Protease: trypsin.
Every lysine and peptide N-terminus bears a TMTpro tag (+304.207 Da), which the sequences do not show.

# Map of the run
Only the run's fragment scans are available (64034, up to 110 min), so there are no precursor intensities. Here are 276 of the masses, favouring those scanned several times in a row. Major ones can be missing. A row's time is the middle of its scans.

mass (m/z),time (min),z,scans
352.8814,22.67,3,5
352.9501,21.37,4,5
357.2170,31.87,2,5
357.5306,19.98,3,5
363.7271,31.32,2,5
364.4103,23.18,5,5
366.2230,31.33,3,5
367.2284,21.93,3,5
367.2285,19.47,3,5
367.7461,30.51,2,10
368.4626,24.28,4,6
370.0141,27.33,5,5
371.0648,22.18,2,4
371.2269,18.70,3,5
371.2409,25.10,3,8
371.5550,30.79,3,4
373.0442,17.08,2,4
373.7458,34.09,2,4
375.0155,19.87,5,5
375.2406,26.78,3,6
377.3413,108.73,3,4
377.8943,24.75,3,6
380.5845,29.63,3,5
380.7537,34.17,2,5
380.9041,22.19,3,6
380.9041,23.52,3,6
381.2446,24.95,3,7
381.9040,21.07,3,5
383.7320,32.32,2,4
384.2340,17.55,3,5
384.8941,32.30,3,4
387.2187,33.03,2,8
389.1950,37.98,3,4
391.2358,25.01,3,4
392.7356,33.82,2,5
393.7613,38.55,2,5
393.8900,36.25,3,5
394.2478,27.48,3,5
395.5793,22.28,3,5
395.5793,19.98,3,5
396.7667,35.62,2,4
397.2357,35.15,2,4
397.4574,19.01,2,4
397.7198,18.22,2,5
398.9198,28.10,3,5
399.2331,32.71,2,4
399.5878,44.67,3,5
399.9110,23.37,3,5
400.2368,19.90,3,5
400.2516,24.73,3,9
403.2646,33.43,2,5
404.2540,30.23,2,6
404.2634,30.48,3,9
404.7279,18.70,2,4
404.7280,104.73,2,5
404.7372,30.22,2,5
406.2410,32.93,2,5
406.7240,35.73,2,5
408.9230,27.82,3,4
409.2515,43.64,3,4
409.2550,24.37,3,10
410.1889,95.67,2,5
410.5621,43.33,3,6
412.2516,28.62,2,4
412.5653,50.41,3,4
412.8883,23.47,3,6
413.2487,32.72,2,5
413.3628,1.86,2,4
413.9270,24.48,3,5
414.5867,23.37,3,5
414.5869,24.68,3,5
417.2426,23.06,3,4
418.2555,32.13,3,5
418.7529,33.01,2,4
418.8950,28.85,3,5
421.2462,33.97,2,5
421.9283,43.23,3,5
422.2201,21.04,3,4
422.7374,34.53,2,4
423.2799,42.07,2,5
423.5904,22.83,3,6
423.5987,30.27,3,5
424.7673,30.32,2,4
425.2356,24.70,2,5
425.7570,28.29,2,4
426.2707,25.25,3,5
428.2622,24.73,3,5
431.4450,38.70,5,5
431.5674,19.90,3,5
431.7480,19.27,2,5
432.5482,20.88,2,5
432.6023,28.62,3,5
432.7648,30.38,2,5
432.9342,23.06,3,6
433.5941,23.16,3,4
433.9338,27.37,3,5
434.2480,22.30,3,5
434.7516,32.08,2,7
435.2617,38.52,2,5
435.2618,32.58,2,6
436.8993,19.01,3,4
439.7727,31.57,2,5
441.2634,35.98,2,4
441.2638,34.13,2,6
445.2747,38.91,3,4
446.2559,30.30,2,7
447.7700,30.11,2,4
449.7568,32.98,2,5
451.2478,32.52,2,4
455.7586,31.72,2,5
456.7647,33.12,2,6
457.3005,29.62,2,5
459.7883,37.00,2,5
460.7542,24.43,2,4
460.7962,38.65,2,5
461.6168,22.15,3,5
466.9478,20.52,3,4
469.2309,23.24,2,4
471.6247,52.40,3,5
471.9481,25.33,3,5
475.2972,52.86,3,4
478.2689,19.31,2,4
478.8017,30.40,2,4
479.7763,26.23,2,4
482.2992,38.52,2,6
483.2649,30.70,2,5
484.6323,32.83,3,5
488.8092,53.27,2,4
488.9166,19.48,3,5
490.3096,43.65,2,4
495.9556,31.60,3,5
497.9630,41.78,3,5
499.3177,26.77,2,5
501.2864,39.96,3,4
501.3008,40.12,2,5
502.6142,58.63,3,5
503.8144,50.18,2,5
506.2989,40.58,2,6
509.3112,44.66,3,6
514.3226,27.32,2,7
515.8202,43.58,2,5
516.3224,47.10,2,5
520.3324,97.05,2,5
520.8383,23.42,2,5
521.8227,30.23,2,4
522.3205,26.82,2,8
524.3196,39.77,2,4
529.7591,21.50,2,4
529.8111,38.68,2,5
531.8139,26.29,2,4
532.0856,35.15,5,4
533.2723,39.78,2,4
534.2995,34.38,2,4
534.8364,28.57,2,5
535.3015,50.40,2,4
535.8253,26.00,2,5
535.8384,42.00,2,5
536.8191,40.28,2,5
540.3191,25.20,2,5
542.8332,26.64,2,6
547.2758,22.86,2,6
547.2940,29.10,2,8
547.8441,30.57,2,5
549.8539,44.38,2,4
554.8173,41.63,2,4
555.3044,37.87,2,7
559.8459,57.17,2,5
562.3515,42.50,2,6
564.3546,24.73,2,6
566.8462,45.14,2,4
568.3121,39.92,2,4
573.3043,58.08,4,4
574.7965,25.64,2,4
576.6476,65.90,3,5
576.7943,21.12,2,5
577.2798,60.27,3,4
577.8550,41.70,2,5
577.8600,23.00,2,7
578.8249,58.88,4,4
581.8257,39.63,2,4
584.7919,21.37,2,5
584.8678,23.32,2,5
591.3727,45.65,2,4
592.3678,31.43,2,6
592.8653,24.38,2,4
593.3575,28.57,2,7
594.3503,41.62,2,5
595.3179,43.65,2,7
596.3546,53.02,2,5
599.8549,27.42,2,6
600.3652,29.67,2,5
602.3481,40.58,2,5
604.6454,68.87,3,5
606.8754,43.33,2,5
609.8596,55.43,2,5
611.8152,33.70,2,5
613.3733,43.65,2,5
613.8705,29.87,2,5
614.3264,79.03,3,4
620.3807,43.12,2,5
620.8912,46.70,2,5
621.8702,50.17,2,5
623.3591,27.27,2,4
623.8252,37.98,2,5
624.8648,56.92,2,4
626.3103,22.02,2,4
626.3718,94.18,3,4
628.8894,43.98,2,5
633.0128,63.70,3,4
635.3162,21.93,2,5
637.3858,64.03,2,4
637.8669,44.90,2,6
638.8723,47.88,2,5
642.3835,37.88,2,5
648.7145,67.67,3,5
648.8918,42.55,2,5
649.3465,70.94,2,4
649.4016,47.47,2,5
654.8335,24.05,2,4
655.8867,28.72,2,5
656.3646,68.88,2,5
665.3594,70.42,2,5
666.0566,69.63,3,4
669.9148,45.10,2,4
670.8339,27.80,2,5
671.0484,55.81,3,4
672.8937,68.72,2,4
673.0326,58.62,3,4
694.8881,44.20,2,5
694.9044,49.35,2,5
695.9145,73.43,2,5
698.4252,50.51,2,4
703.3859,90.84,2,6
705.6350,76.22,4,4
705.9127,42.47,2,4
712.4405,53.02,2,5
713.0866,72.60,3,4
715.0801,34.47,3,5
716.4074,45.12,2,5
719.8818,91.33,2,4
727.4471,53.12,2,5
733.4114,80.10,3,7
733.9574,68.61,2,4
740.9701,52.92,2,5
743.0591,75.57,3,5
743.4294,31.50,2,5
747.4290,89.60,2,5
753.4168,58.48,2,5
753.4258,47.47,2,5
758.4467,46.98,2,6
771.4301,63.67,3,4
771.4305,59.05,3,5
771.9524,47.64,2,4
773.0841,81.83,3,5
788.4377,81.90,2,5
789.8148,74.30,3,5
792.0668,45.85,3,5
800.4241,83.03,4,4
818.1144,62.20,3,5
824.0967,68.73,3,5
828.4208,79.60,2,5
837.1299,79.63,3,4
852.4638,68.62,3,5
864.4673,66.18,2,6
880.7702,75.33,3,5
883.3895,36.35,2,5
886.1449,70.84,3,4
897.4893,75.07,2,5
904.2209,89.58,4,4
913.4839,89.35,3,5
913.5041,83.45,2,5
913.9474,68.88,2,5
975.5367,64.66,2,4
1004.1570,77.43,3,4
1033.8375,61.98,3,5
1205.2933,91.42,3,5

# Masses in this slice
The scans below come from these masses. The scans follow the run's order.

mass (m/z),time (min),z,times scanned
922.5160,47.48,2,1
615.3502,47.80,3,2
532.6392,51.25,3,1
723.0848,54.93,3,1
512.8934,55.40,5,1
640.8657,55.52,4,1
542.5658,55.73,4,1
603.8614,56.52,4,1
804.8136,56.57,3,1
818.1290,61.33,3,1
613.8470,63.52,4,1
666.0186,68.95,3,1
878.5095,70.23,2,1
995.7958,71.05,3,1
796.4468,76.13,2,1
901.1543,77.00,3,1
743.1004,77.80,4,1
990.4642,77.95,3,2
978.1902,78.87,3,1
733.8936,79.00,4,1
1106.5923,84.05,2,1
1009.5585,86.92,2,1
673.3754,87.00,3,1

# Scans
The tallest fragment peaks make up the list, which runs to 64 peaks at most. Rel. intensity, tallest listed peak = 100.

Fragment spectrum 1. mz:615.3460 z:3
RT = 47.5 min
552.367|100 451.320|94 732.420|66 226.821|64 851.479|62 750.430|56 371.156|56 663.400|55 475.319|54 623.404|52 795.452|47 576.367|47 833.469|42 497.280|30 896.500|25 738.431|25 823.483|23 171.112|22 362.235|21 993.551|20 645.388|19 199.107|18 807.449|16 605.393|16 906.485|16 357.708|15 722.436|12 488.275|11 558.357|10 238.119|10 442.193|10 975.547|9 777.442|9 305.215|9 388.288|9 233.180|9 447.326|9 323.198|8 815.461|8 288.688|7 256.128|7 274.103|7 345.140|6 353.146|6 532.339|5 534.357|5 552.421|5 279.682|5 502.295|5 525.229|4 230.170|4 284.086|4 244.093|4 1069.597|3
Proposed sequence: GLTSSTPTGDATK, 0.99
Assigned peaks:
| m/z | ion |
|---|---|
| 171.11 | int(TP-CO) |
| 199.11 | int(TP) |
| 238.12 | int(PTG-H2O) |
| 244.09 | int(GDA) |
| 256.13 | int(PTG) |
| 274.10 | int(TGD) |
| 305.22 | tag ion |
| 345.14 | int(TGDA) |
| 362.24 | b1 |
| 371.16 | int(PTGD) |
| 442.19 | int(PTGDA) |
| 447.33 | a2 |
| 451.32 | y1 |
| 475.32 | b2 |
| 488.28 | y7-H2O++ |
| 497.28 | y7++ |
| 534.36 | y2-H2O |
| 552.37 | y2 |
| 558.36 | b3-H2O |
| 576.37 | b3 |
| 605.39 | y3-H2O |
| 623.40 | y3 |
| 645.39 | b4-H2O |
| 663.40 | b4 |
| 722.44 | a5 |
| 732.42 | b5-H2O |
| 738.43 | y4 |
| 750.43 | b5 |
| 777.44 | y5-H2O |
| 795.45 | y5 |
| 823.48 | a6 |
| 833.47 | b6-H2O |
| 851.48 | b6 |
| 896.50 | y6 |
| 975.55 | y7-H2O |
| 993.55 | y7 |

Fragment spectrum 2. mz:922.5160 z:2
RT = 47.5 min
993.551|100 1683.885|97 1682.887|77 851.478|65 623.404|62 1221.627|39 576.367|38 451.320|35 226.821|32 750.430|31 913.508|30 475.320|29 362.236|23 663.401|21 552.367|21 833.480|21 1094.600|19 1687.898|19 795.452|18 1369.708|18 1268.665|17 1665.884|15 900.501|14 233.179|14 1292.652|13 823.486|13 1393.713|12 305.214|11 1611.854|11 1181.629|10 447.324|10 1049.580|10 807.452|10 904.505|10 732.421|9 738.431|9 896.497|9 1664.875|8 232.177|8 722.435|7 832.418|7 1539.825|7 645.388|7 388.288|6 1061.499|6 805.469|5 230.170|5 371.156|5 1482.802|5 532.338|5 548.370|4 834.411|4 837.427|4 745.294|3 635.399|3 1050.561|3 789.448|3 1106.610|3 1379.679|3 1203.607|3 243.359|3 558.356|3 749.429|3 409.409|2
Same neutral mass as scan 1, at another charge and at about the same time. The peaks in common include scan 1's b6, y1, y2, y3, y4, y5, y6 and y7.
Proposed sequence: GLTSSTPTGDATK, 0.99
Assigned peaks:
| m/z | ion |
|---|---|
| 305.21 | tag ion |
| 362.24 | b1 |
| 371.16 | int(PTGD) |
| 447.32 | a2 |
| 451.32 | y1 |
| 475.32 | b2 |
| 548.37 | a3 |
| 552.37 | y2 |
| 558.36 | b3-H2O |
| 576.37 | b3 |
| 623.40 | y3 |
| 645.39 | b4-H2O |
| 663.40 | b4 |
| 722.44 | a5 |
| 732.42 | b5-H2O |
| 738.43 | y4 |
| 750.43 | b5 |
| 795.45 | y5 |
| 823.49 | a6 |
| 851.48 | b6 |
| 896.50 | y6 |
| 913.51 | precursor-H2O++ |
| 993.55 | y7 |
| 1049.58 | b8 |
| 1094.60 | y8 |
| 1106.61 | b9 |
| 1181.63 | y9 |
| 1203.61 | b10-H2O |
| 1221.63 | b10 |
| 1268.67 | y10 |
| 1369.71 | y11 |
| 1393.71 | b12 |
| 1482.80 | y12 |

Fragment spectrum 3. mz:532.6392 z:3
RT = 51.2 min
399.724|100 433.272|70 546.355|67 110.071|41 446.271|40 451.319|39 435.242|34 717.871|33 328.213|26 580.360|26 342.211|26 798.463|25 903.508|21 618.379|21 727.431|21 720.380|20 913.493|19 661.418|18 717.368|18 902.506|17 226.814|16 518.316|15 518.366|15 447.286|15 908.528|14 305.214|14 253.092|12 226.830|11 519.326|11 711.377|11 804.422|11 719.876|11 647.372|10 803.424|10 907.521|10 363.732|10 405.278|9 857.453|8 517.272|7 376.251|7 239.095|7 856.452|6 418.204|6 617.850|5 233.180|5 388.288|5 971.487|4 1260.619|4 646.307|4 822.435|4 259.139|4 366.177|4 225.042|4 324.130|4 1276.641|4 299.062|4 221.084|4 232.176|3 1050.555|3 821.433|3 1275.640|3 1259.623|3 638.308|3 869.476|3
Proposed sequence: QIHDAFEK, 0.99
Assigned peaks:
| m/z | ion |
|---|---|
| 110.07 | imm. H |
| 253.09 | int(HD) |
| 305.21 | tag ion |
| 324.13 | int(HDA) |
| 342.21 | b3++ |
| 366.18 | int(IHD) |
| 399.72 | b4++ |
| 405.28 | a1 |
| 433.27 | b1 |
| 435.24 | b5++ |
| 451.32 | y1 |
| 518.37 | a2 |
| 546.36 | b2 |
| 580.36 | y2 |
| 727.43 | y3 |
| 798.46 | y4 |
| 869.48 | b5 |
| 913.49 | y5 |
| 1050.56 | y6 |

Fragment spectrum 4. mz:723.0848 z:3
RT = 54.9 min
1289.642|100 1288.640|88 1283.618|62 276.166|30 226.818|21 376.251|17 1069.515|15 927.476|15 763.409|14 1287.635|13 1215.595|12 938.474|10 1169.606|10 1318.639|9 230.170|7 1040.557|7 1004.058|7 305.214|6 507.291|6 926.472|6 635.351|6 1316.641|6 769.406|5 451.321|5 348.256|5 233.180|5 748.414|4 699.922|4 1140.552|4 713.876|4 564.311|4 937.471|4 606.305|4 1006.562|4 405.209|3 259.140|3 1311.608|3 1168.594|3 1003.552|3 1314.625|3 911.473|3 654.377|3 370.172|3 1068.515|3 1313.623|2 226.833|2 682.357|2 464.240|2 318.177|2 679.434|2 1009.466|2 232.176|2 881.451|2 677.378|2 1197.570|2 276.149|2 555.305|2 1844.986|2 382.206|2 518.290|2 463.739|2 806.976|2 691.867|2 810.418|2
Proposed sequence: SYVDGTEKLDK, 0.90
Assigned peaks:
| m/z | ion |
|---|---|
| 305.21 | tag ion |
| 451.32 | y1 |
| 555.31 | b2 |
| 654.38 | b3 |
| 679.43 | y3 |
| 699.92 | y7++ |
| 769.41 | b4 |
| 806.98 | y9++ |
| 927.48 | b6 |
Another precursor seems to contribute: AMGAQYLETR, 2+, precursor 722.38. Ions: y2 276.17, y3 405.21, b2 507.29, y4 518.29, b3 564.31, b4 635.35, b5 763.41, b6 926.47, y8 937.47, y9 1068.52, b8 1168.59

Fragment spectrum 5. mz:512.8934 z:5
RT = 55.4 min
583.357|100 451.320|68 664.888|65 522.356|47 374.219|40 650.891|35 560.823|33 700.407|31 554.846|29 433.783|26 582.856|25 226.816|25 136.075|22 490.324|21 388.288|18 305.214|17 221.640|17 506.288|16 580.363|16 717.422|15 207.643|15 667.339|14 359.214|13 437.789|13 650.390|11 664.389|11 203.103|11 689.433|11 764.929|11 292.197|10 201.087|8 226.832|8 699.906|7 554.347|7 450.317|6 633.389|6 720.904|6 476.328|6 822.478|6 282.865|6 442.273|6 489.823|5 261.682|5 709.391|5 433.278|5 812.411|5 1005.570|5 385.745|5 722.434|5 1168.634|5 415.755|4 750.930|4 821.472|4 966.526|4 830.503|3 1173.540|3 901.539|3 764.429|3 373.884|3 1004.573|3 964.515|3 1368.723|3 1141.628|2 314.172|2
Proposed sequence: HKMDPAEIEALHEK, 0.99
Assigned peaks:
| m/z | ion |
|---|---|
| 221.64 | b1++ |
| 292.20 | b2+++ |
| 305.21 | tag ion |
| 314.17 | int(AEI) |
| 359.21 | y3++ |
| 374.22 | b4+++ |
| 415.76 | y4++ |
| 437.79 | b2++ |
| 442.27 | b1 |
| 451.32 | y1 |
| 560.82 | b4++ |
| 580.36 | y2 |
| 709.39 | b7++ |
| 717.42 | y3 |
| 720.90 | y10++ |
| 830.50 | y4 |
| 901.54 | y5 |

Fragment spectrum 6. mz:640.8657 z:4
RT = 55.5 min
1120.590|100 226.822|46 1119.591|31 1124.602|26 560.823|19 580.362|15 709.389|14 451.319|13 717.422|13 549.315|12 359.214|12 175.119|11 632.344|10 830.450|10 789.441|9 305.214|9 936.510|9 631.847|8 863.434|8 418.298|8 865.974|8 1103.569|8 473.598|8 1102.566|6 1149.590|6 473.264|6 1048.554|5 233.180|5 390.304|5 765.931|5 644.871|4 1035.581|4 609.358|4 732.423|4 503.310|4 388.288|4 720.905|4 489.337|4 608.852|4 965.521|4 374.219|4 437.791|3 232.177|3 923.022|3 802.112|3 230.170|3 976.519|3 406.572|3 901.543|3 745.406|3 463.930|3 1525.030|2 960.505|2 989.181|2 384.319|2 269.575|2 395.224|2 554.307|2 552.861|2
The same neutral mass as scan 5, in a different charge state and at about the same time. The peaks in common include scan 5's b4+++, b7++, y1, y2, y3, y3++, y5 and y10++.
Proposed sequence: HKMDPAEIEALHEK, 0.99
Assigned peaks:
| m/z | ion |
|---|---|
| 305.21 | tag ion |
| 359.21 | y3++ |
| 374.22 | b4+++ |
| 406.57 | b5+++ |
| 437.79 | b2++ |
| 451.32 | y1 |
| 473.26 | b7+++ |
| 473.60 | b7+++ 13C |
| 503.31 | b3++ |
| 560.82 | b4++ |
| 580.36 | y2 |
| 609.36 | b5++ |
| 644.87 | b6++ |
| 709.39 | b7++ |
| 717.42 | y3 |
| 720.91 | y10++ |
| 765.93 | b8++ |
| 830.45 | b9++ |
| 865.97 | b10++ |
| 901.54 | y5 |
Another precursor seems to contribute: LANEGFVAR, 2+, precursor 640.87. Ions: y1 175.12, b2 489.34, y5 549.32, b4 732.42, b5 789.44, y8 863.43, b6 936.51, b7 1035.58

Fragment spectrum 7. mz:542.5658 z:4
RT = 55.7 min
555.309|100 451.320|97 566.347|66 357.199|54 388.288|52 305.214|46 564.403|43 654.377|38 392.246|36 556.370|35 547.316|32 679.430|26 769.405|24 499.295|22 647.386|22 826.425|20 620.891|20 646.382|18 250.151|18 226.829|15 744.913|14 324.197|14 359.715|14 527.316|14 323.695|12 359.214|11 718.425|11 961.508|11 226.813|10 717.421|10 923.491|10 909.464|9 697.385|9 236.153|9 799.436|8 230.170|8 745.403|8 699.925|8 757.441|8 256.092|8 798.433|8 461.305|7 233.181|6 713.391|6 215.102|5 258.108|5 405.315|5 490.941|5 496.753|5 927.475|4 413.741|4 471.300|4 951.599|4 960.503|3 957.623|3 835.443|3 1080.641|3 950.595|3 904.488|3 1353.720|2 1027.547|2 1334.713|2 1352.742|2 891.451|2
Same neutral mass as scan 4, in a different charge state. Shared peaks include scan 4's b2, b3, b4, b6, y1, y3 and y7++.
Proposed sequence: SYVDGTEKLDK, 0.99
Assigned peaks:
| m/z | ion |
|---|---|
| 215.10 | int(VD) |
| 305.21 | tag ion |
| 392.25 | b1 |
| 451.32 | y1 |
| 527.32 | a2 |
| 555.31 | b2 |
| 556.37 | y4++ |
| 566.35 | y2 |
| 620.89 | y5++ |
| 654.38 | b3 |
| 679.43 | y3 |
| 699.93 | y7++ |
| 744.91 | b8++ |
| 757.44 | y8++ |
| 769.41 | b4 |
| 798.43 | a5 |
| 826.43 | b5 |
| 909.46 | b6-H2O |
| 927.48 | b6 |
Another precursor seems to contribute: AGNVAADGVIK, 3+, precursor 541.66. Ions: b3 547.32, y2 564.40, b4 646.38, b5 717.42, b8 960.50

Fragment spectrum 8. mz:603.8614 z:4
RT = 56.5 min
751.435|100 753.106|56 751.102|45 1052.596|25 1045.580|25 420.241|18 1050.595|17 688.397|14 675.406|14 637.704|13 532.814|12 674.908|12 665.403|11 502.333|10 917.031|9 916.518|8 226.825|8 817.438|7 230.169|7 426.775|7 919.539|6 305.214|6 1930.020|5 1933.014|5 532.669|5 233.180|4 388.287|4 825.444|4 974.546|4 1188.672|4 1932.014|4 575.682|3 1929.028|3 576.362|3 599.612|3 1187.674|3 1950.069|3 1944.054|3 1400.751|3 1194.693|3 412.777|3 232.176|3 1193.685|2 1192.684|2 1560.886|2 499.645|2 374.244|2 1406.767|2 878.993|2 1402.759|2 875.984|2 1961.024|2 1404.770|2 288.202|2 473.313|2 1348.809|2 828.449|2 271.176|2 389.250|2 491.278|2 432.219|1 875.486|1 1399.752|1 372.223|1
Proposed sequence: DKPDKVEGELTIR, 0.99
Assigned peaks:
| m/z | ion |
|---|---|
| 271.18 | y2-NH3 |
| 288.20 | y2 |
| 305.21 | tag ion |
| 372.22 | y3-NH3 |
| 389.25 | y3 |
| 420.24 | b1 |
| 426.78 | b2++ |
| 499.65 | b5+++ |
| 502.33 | y4 |
| 532.67 | b6+++ |
| 532.81 | b4++ |
| 575.68 | b7+++ |
| 637.70 | b9+++ |
| 674.91 | y9++ |
| 675.41 | y9++ 13C |
| 688.40 | y6 |
| 817.44 | y7 |
| 1348.81 | y9 |
| 1560.89 | y11 |

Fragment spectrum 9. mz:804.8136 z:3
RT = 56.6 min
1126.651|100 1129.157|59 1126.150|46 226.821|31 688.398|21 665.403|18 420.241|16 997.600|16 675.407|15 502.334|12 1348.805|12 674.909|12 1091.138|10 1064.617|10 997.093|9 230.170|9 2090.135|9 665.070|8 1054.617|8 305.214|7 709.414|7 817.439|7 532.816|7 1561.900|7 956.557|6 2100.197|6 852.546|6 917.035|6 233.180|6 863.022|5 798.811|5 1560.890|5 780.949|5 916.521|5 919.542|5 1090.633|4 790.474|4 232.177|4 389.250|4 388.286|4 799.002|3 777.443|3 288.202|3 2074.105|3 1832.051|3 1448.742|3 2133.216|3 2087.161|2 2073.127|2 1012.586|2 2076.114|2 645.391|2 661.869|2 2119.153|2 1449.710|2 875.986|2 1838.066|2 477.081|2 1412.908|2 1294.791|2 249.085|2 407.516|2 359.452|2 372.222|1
The same neutral mass as scan 8, in a different charge state and at about the same time. Shared peaks include that scan's y2, y3, y4, y6, y7, y9, y9++ and y11.
Proposed sequence: DKPDKVEGELTIR, 0.99
Assigned peaks:
| m/z | ion |
|---|---|
| 288.20 | y2 |
| 305.21 | tag ion |
| 372.22 | y3-NH3 |
| 389.25 | y3 |
| 420.24 | b1 |
| 502.33 | y4 |
| 532.82 | b4++ |
| 645.39 | int(KPD) |
| 665.07 | y12+++ |
| 665.40 | y12+++ 13C |
| 674.91 | y9++ |
| 675.41 | y9++ 13C |
| 688.40 | y6 |
| 780.95 | y11++ |
| 798.81 | precursor-H2O+++ |
| 817.44 | y7 |
| 852.55 | b2 |
| 863.02 | b7++ |
| 997.09 | y12++ |
| 997.60 | y12++ 13C |
| 1012.59 | b10++ |
| 1054.62 | b11-NH3++ |
| 1064.62 | b4 |
| 1348.81 | y9 |
| 1560.89 | y11 |
| 1561.90 | y11 13C |

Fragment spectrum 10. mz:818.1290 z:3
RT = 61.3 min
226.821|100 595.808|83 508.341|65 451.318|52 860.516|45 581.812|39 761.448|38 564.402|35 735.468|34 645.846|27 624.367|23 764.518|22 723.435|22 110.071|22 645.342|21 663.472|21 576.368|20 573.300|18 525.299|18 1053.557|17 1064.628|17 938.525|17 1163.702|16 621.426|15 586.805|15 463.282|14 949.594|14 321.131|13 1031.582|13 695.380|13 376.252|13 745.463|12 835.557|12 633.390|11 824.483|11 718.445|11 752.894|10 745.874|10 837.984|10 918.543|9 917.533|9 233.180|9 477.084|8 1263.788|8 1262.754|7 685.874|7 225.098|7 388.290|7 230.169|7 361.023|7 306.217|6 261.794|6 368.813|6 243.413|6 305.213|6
Proposed sequence: GYVVTNN[+0.9840]HVVDNATVIK, 0.90; else GYVVTN[+0.9840]NHVVDNATVIK, 0.05
Same sequence; the site is what is uncertain.
Assigned peaks, assuming the first:
| m/z | ion |
|---|---|
| 110.07 | imm. H |
| 305.21 | tag ion |
| 451.32 | y1 |
| 525.30 | b2 |
| 564.40 | y2 |
| 586.81 | b8-H2O++ |
| 595.81 | b8++ |
| 624.37 | b3 |
| 645.34 | b9++ |
| 645.85 | b9++ 13C |
| 663.47 | y3 |
| 685.87 | b10-H2O++ |
| 723.44 | b4 |
| 764.52 | y4 |
| 824.48 | b5 |
| 835.56 | y5 |
| 938.53 | b6 |
| 949.59 | y6 |
| 1053.56 | b7 |
| 1064.63 | y7 |
| 1163.70 | y8 |
| 1262.75 | y9 |

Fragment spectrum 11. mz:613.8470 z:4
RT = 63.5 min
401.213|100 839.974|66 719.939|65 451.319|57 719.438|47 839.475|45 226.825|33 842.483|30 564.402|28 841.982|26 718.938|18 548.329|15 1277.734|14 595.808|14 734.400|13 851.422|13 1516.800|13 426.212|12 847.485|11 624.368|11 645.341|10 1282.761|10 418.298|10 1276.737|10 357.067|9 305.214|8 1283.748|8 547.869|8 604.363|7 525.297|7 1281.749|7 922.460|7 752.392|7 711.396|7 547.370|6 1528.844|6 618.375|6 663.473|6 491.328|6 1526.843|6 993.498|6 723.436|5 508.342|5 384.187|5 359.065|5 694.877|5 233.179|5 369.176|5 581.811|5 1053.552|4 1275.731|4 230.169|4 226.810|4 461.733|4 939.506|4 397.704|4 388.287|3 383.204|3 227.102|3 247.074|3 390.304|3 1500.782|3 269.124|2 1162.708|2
Same neutral mass as scan 10, in a different charge state, but 2 min later. A modification may sit on another residue here, which would move the fragments between the two sites. Shared peaks include that scan's b3, b4, b7, b8++, b9++, y1, y2 and y3.
Proposed sequence: GYVVTN[+0.9840]NHVVDNATVIK, 0.90; else GYVVTNN[+0.9840]HVVDNATVIK, 0.05
Same sequence; the site is what is uncertain.
Assigned peaks, assuming the first:
| m/z | ion |
|---|---|
| 305.21 | tag ion |
| 451.32 | y1 |
| 525.30 | b2 |
| 547.37 | y2-NH3 |
| 564.40 | y2 |
| 595.81 | b8++ |
| 624.37 | b3 |
| 645.34 | b9++ |
| 663.47 | y3 |
| 694.88 | b10++ |
| 723.44 | b4 |
| 752.39 | b11++ |
| 939.51 | b6 |
| 1053.55 | b7 |

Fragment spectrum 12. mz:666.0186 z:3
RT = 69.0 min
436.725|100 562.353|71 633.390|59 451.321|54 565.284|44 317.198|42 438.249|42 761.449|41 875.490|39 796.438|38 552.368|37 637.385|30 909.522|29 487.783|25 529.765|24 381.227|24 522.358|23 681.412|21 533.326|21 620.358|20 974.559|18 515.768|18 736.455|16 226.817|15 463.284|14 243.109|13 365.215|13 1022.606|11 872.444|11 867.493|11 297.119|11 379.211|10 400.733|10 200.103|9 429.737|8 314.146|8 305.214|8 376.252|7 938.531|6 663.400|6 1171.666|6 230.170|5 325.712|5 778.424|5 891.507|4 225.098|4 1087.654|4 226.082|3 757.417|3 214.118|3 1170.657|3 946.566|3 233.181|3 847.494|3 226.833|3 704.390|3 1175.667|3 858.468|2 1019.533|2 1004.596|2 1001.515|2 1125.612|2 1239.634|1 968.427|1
Proposed sequence: LDSHDWAMVDAK, 0.99
Assigned peaks:
| m/z | ion |
|---|---|
| 305.21 | tag ion |
| 379.21 | b4++ |
| 436.73 | b5++ |
| 451.32 | y1 |
| 522.36 | y2 |
| 529.77 | b6++ |
| 533.33 | b2 |
| 565.28 | b7++ |
| 620.36 | b3 |
| 637.39 | y3 |
| 736.46 | y4 |
| 757.42 | b4 |
| 867.49 | y5 |
| 872.44 | b5 |
| 938.53 | y6 |
| 1239.63 | y8 |

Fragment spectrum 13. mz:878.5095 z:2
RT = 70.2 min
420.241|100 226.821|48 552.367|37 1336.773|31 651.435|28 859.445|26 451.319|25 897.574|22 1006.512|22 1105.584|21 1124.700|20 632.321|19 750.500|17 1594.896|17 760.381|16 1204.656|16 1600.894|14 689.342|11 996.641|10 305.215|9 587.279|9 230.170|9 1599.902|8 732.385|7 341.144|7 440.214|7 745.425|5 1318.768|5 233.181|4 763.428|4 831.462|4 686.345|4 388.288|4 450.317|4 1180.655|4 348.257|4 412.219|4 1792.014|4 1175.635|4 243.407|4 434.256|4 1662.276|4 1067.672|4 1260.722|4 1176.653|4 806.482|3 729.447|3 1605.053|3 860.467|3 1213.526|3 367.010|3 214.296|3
Proposed sequence: DPDGAVFVVTK, 0.99
Assigned peaks:
| m/z | ion |
|---|---|
| 305.22 | tag ion |
| 341.14 | int(PDGA) |
| 420.24 | b1 |
| 440.21 | int(PDGAV) |
| 451.32 | y1 |
| 552.37 | y2 |
| 587.28 | int(PDGAVF) |
| 632.32 | b3 |
| 651.44 | y3 |
| 689.34 | b4 |
| 732.39 | a5 |
| 750.50 | y4 |
| 760.38 | b5 |
| 859.45 | b6 |
| 897.57 | y5 |
| 996.64 | y6 |
| 1006.51 | b7 |
| 1067.67 | y7 |
| 1105.58 | b8 |
| 1124.70 | y8 |
| 1176.65 | a9 |
| 1204.66 | b9 |
| 1318.77 | y10-H2O |
| 1336.77 | y10 |

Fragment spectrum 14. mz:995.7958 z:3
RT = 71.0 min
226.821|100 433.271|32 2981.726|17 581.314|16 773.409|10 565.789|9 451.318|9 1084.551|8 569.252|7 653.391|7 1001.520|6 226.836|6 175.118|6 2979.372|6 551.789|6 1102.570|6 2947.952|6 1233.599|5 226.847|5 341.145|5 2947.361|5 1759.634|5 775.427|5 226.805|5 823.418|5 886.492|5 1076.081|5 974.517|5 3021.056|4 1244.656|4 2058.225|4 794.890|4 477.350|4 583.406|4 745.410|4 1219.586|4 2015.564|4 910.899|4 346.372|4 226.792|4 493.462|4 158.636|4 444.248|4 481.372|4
Proposed sequence: QPQDIDTMFTFSM[+15.9949]EGNNQPTAHR, 0.85
Assigned peaks:
| m/z | ion |
|---|---|
| 175.12 | y1 |
| 341.15 | int(PQD) |
| 433.27 | b1 |
| 569.25 | int(PQDID) |
| 581.31 | y5 |
| 745.41 | a4 |
| 773.41 | b4 |
| 823.42 | y7 |
| 886.49 | b5 |
| 1001.52 | b6 |
| 1084.55 | b7-H2O |
| 1102.57 | b7 |
| 1233.60 | b8 |

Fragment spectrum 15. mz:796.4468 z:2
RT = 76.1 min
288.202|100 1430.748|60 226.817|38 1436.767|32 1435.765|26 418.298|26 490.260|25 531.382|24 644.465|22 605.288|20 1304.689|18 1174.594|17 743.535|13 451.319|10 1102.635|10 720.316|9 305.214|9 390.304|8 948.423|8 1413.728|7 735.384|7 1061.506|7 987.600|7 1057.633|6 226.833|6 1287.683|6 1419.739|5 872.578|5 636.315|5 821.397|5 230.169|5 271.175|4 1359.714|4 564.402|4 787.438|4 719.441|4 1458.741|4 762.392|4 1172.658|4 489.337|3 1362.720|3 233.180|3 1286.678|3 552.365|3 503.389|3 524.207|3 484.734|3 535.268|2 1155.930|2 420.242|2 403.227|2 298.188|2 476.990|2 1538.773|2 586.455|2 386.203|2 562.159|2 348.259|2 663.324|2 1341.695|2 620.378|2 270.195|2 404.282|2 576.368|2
Proposed sequence: LLIVEDDSDIR, 0.99
Assigned peaks:
| m/z | ion |
|---|---|
| 271.18 | y2-NH3 |
| 288.20 | y2 |
| 305.21 | tag ion |
| 386.20 | y3-NH3 |
| 390.30 | a1 |
| 403.23 | y3 |
| 418.30 | b1 |
| 490.26 | y4 |
| 503.39 | a2 |
| 531.38 | b2 |
| 605.29 | y5 |
| 644.47 | b3 |
| 720.32 | y6 |
| 743.54 | b4 |
| 787.44 | precursor-H2O++ |
| 872.58 | b5 |
| 948.42 | y8 |
| 987.60 | b6 |
| 1061.51 | y9 |
| 1102.64 | b7 |
| 1174.59 | y10 |
| 1286.68 | b9-H2O |
| 1304.69 | b9 |

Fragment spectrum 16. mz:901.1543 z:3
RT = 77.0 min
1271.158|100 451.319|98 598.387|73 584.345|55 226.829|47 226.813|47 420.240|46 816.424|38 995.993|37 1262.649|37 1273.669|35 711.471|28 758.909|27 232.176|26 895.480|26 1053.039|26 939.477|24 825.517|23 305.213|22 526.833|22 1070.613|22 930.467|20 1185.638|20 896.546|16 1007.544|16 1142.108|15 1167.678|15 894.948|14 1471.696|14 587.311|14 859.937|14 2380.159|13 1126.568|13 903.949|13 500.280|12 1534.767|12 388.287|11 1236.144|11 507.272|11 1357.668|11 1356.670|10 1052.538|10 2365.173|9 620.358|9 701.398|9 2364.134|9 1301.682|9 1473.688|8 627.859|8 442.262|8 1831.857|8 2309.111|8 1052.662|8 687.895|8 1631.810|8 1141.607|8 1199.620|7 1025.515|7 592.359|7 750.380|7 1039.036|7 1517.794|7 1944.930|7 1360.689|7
Proposed sequence: DSLKDSFDDSSANLFK, 0.99
Assigned peaks:
| m/z | ion |
|---|---|
| 305.21 | tag ion |
| 420.24 | b1 |
| 451.32 | y1 |
| 507.27 | b2 |
| 526.83 | b4++ |
| 584.35 | b5++ |
| 592.36 | a3 |
| 598.39 | y2 |
| 620.36 | b3 |
| 627.86 | b6++ |
| 701.40 | b7++ |
| 711.47 | y3 |
| 758.91 | b8++ |
| 816.42 | b9++ |
| 825.52 | y4 |
| 859.94 | b10++ |
| 894.95 | b11-NH3++ |
| 895.48 | precursor-NH3+++ |
| 896.55 | y5 |
| 930.47 | b12-NH3++ |
| 995.99 | b13++ |
| 1052.54 | b14++ |
| 1052.66 | b4 |
| 1070.61 | y7 |
| 1141.61 | y15++ |
| 1142.11 | y15++ 13C |
| 1167.68 | b5 |
| 1185.64 | y8 |
| 1534.77 | y11 |

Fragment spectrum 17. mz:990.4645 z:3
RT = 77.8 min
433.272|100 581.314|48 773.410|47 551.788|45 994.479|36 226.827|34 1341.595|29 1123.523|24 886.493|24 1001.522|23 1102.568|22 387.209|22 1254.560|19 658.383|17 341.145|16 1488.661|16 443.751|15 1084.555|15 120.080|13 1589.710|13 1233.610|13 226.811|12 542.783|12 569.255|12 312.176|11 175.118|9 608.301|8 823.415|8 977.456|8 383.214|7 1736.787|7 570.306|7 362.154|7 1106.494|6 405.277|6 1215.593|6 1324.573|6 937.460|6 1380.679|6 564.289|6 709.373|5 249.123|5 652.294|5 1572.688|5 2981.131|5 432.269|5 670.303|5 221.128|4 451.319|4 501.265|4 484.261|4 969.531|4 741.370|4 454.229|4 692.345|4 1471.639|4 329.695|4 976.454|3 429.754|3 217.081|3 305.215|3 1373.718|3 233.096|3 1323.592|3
Against scan 14, this peptide measures about 15.99 Da lighter. Shared peaks include that scan's b4, b5, b6, b7, b8, y1, y5 and y7.
Proposed sequence: QPQDIDTMFTFSMEGNNQPTAHR, 0.99
Assigned peaks:
| m/z | ion |
|---|---|
| 120.08 | imm. F |
| 175.12 | y1 |
| 217.08 | int(DT) |
| 221.13 | int(FT-CO) |
| 233.10 | int(TM) |
| 249.12 | int(FT) |
| 305.22 | tag ion |
| 312.18 | y2 |
| 341.15 | int(PQD) |
| 383.21 | y3 |
| 405.28 | a1 |
| 433.27 | b1 |
| 454.23 | int(PQDI) |
| 484.26 | y4 |
| 564.29 | y5-NH3 |
| 569.26 | int(PQDID) |
| 581.31 | y5 |
| 658.38 | b3 |
| 670.30 | int(PQDIDT) |
| 692.35 | y6-NH3 |
| 709.37 | y6 |
| 773.41 | b4 |
| 823.42 | y7 |
| 886.49 | b5 |
| 937.46 | y8 |
| 977.46 | y9-NH3 |
| 994.48 | y9 |
| 1001.52 | b6 |
| 1084.56 | b7-H2O |
| 1102.57 | b7 |
| 1106.49 | y10-NH3 |
| 1123.52 | y10 |
| 1215.59 | b8-H2O |
| 1233.61 | b8 |
| 1254.56 | y11 |
| 1323.59 | y12-H2O |
| 1324.57 | y12-NH3 |
| 1341.60 | y12 |
| 1380.68 | b9 |
| 1471.64 | y13-NH3 |
| 1488.66 | y13 |
| 1572.69 | y14-NH3 |
| 1589.71 | y14 |
| 1736.79 | y15 |

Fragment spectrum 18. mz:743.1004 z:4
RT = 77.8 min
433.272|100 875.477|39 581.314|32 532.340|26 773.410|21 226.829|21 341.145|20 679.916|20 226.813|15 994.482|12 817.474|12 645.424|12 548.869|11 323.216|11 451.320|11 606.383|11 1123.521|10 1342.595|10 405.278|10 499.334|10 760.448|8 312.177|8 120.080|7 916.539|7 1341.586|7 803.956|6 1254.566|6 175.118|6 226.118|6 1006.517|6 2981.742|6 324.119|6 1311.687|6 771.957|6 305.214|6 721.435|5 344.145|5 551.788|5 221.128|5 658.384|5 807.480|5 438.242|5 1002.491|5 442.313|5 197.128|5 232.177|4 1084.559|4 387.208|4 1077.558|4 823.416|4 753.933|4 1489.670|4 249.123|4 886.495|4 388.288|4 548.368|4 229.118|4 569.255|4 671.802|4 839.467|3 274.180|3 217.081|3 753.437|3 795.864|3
Same neutral mass as scan 17, in a different charge state and at about the same time. The peaks in common include scan 17's y1, y2, y5, y7, y9, y10, y11 and y12.
Proposed sequence: QPQDIDTMFTFSMEGNNQPTAHR, 0.99
Assigned peaks:
| m/z | ion |
|---|---|
| 120.08 | imm. F |
| 175.12 | y1 |
| 305.21 | tag ion |
| 312.18 | y2 |
| 341.15 | int(PQD) |
| 344.15 | int(DID) |
| 405.28 | a1 |
| 433.27 | b1 |
| 569.26 | int(PQDID) |
| 581.31 | y5 |
| 658.38 | b3 |
| 773.41 | b4 |
| 823.42 | y7 |
| 886.50 | b5 |
| 994.48 | y9 |
| 1084.56 | b7-H2O |
| 1123.52 | y10 |
| 1254.57 | y11 |
| 1341.59 | y12 |
| 1342.60 | y12 13C |
Another precursor seems to contribute: QVIDDMATDATM[+15.9949]FDVNKK, 4+, precursor 743.40. Ions: y1 451.32, b2 532.34, b3 645.42, b4 760.45, b5 875.48, b6 1006.52, b7 1077.56

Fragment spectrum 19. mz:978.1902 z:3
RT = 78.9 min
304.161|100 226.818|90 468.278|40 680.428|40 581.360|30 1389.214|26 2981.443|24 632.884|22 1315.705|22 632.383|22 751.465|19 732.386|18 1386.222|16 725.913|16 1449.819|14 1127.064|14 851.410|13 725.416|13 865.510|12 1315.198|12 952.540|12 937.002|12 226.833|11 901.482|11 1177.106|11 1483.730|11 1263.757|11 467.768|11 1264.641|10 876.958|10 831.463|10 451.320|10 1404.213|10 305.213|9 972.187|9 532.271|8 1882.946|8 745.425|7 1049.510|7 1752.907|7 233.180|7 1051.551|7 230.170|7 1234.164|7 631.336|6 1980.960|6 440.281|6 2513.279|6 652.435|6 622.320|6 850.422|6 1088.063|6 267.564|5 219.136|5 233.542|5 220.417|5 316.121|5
Proposed sequence: YLVANSVEGMDADKVTVLDER, 0.99
Assigned peaks:
| m/z | ion |
|---|---|
| 304.16 | y2 |
| 305.21 | tag ion |
| 440.28 | a1 |
| 468.28 | b1 |
| 532.27 | y4 |
| 581.36 | b2 |
| 631.34 | y5 |
| 632.38 | y8++ |
| 632.88 | y8++ 13C |
| 652.44 | a3 |
| 680.43 | b3 |
| 725.42 | y10++ |
| 725.91 | y10++ 13C |
| 732.39 | y6 |
| 751.47 | b4 |
| 831.46 | y7 |
| 865.51 | b5 |
| 876.96 | y13++ |
| 952.54 | b6 |
| 972.19 | precursor-H2O+++ |
| 1051.55 | b14++ |
| 1127.06 | y18++ |
| 1263.76 | y8 |
| 1315.20 | b19++ |
| 1315.71 | b19++ 13C |
| 1449.82 | y10 |
| 1483.73 | b11 |
| 1752.91 | y13 |

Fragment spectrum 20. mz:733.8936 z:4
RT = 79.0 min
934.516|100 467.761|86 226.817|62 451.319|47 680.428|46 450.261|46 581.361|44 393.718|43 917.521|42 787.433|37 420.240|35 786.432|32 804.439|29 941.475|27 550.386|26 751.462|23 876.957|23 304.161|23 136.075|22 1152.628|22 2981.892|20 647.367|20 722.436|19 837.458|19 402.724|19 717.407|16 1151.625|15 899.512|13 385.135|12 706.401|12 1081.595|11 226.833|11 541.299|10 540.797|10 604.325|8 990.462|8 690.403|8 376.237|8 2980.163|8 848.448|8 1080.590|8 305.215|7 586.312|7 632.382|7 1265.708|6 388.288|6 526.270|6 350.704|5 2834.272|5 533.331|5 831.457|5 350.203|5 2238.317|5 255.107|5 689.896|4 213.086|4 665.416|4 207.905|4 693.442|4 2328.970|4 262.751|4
Same neutral mass as scan 19, at another charge and at about the same time. Shared peaks include scan 19's b2, b3, b4, y2, y7, y8++ and y13++.
Proposed sequence: YLVANSVEGMDADKVTVLDER, 0.99
Assigned peaks:
| m/z | ion |
|---|---|
| 136.08 | imm. Y |
| 304.16 | y2 |
| 305.22 | tag ion |
| 581.36 | b2 |
| 632.38 | y8++ |
| 680.43 | b3 |
| 689.90 | y9++ |
| 751.46 | b4 |
| 831.46 | y7 |
| 848.45 | y12++ |
| 876.96 | y13++ |
| 941.48 | y14++ |
Another precursor seems to contribute: DPSLSLYAIPDGDVK, 3+, precursor 733.41. Ions: y1 451.32, y2 550.39, b3 604.33, y3 665.42, b4 717.41, y4 722.44, b5 804.44, y5 837.46, b6 917.52, y6 934.52, b7 1080.59, b8 1151.63

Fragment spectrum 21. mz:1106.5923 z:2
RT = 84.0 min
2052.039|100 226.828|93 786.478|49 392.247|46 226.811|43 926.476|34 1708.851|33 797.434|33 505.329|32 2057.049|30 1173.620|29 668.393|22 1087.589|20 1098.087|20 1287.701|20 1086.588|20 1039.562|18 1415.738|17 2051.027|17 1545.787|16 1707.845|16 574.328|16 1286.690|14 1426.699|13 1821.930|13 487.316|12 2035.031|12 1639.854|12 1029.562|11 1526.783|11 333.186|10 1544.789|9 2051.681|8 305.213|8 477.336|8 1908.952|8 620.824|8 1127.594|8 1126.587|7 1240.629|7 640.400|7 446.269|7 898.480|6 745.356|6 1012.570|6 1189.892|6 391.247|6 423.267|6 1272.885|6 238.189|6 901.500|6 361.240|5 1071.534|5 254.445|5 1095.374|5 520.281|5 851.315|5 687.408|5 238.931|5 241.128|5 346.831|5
Proposed sequence: SIYEELSGGADVIQLGTR, 0.99
Assigned peaks:
| m/z | ion |
|---|---|
| 305.21 | tag ion |
| 333.19 | y3 |
| 392.25 | b1 |
| 446.27 | y4 |
| 477.34 | a2 |
| 487.32 | b2-H2O |
| 505.33 | b2 |
| 574.33 | y5 |
| 640.40 | a3 |
| 668.39 | b3 |
| 687.41 | y6 |
| 786.48 | y7 |
| 797.43 | b4 |
| 898.48 | a5 |
| 901.50 | y8 |
| 926.48 | b5 |
| 1029.56 | y10 |
| 1039.56 | b6 |
| 1086.59 | y11 |
| 1087.59 | y11 13C |
| 1098.09 | precursor-NH3++ |
| 1126.59 | b7 |
| 1127.59 | b7 13C |
| 1173.62 | y12 |
| 1240.63 | b9 |
| 1286.69 | y13 |
| 1287.70 | y13 13C |
| 1415.74 | y14 |
| 1426.70 | b11 |
| 1526.78 | y15-H2O |
| 1544.79 | y15 |
| 1545.79 | y15 13C |
| 1707.85 | y16 |

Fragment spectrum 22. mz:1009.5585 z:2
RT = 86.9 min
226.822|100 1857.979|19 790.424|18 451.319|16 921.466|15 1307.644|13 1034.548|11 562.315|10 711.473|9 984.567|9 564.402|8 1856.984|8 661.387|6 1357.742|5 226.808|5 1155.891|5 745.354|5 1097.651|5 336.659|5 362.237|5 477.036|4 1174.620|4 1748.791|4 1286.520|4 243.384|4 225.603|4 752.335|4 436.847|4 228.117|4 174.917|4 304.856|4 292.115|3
Proposed sequence: GAEVEMLSADFLK, 0.99
Assigned peaks:
| m/z | ion |
|---|---|
| 362.24 | b1 |
| 451.32 | y1 |
| 562.32 | b3 |
| 564.40 | y2 |
| 661.39 | b4 |
| 711.47 | y3 |
| 790.42 | b5 |
| 921.47 | b6 |
| 984.57 | y6 |
| 1034.55 | b7 |
| 1097.65 | y7 |
| 1307.64 | b10 |
| 1357.74 | y9 |

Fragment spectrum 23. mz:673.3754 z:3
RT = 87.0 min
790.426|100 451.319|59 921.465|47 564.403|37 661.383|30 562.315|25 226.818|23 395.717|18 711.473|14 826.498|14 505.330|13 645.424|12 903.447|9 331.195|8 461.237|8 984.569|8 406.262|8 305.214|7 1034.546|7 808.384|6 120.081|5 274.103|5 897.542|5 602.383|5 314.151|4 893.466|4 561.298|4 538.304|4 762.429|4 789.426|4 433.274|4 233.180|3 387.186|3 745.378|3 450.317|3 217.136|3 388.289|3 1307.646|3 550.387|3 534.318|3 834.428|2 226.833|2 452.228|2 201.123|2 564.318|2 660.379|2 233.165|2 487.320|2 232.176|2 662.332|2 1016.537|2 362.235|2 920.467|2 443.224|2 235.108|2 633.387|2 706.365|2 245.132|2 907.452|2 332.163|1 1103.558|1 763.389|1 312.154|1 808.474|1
The same neutral mass as scan 22, in a different charge state and at about the same time. Shared peaks include scan 22's b5, b6, b7, b10, y1, y2, y3 and y6.
Proposed sequence: GAEVEMLSADFLK, 0.99
Assigned peaks:
| m/z | ion |
|---|---|
| 120.08 | imm. F |
| 201.12 | int(LS) |
| 217.14 | int(ML-CO) |
| 245.13 | int(ML) |
| 274.10 | int(SAD) |
| 305.21 | tag ion |
| 314.15 | int(MLS-H2O) |
| 332.16 | int(MLS) |
| 362.24 | b1 |
| 387.19 | int(LSAD) |
| 433.27 | b2 |
| 451.32 | y1 |
| 534.32 | a3 |
| 562.32 | b3 |
| 564.40 | y2 |
| 633.39 | a4 |
| 661.38 | b4 |
| 711.47 | y3 |
| 762.43 | a5 |
| 790.43 | b5 |
| 826.50 | y4 |
| 893.47 | a6 |
| 897.54 | y5 |
| 903.45 | b6-H2O |
| 921.47 | b6 |
| 984.57 | y6 |
| 1016.54 | b7-H2O |
| 1034.55 | b7 |
| 1307.65 | b10 |

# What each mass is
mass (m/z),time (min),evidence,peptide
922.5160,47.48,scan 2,GLTSSTPTGDATK
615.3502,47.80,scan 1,GLTSSTPTGDATK
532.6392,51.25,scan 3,QIHDAFEK
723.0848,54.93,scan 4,SYVDGTEKLDK
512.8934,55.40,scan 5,HKMDPAEIEALHEK
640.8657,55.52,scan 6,HKMDPAEIEALHEK
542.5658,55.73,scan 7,SYVDGTEKLDK
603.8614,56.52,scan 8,DKPDKVEGELTIR
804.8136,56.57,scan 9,DKPDKVEGELTIR
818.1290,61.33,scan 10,GYVVTNN[+0.9840]HVVDNATVIK (site uncertain)
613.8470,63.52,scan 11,GYVVTN[+0.9840]NHVVDNATVIK (site uncertain)
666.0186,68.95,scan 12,LDSHDWAMVDAK
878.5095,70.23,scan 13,DPDGAVFVVTK
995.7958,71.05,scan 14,QPQDIDTMFTFSM[+15.9949]EGNNQPTAHR
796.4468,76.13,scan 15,LLIVEDDSDIR
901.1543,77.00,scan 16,DSLKDSFDDSSANLFK
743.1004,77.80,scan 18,QPQDIDTMFTFSMEGNNQPTAHR
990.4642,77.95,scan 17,QPQDIDTMFTFSMEGNNQPTAHR
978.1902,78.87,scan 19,YLVANSVEGMDADKVTVLDER
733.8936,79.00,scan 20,YLVANSVEGMDADKVTVLDER
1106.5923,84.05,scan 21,SIYEELSGGADVIQLGTR
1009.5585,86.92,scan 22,GAEVEMLSADFLK
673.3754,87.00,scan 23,GAEVEMLSADFLK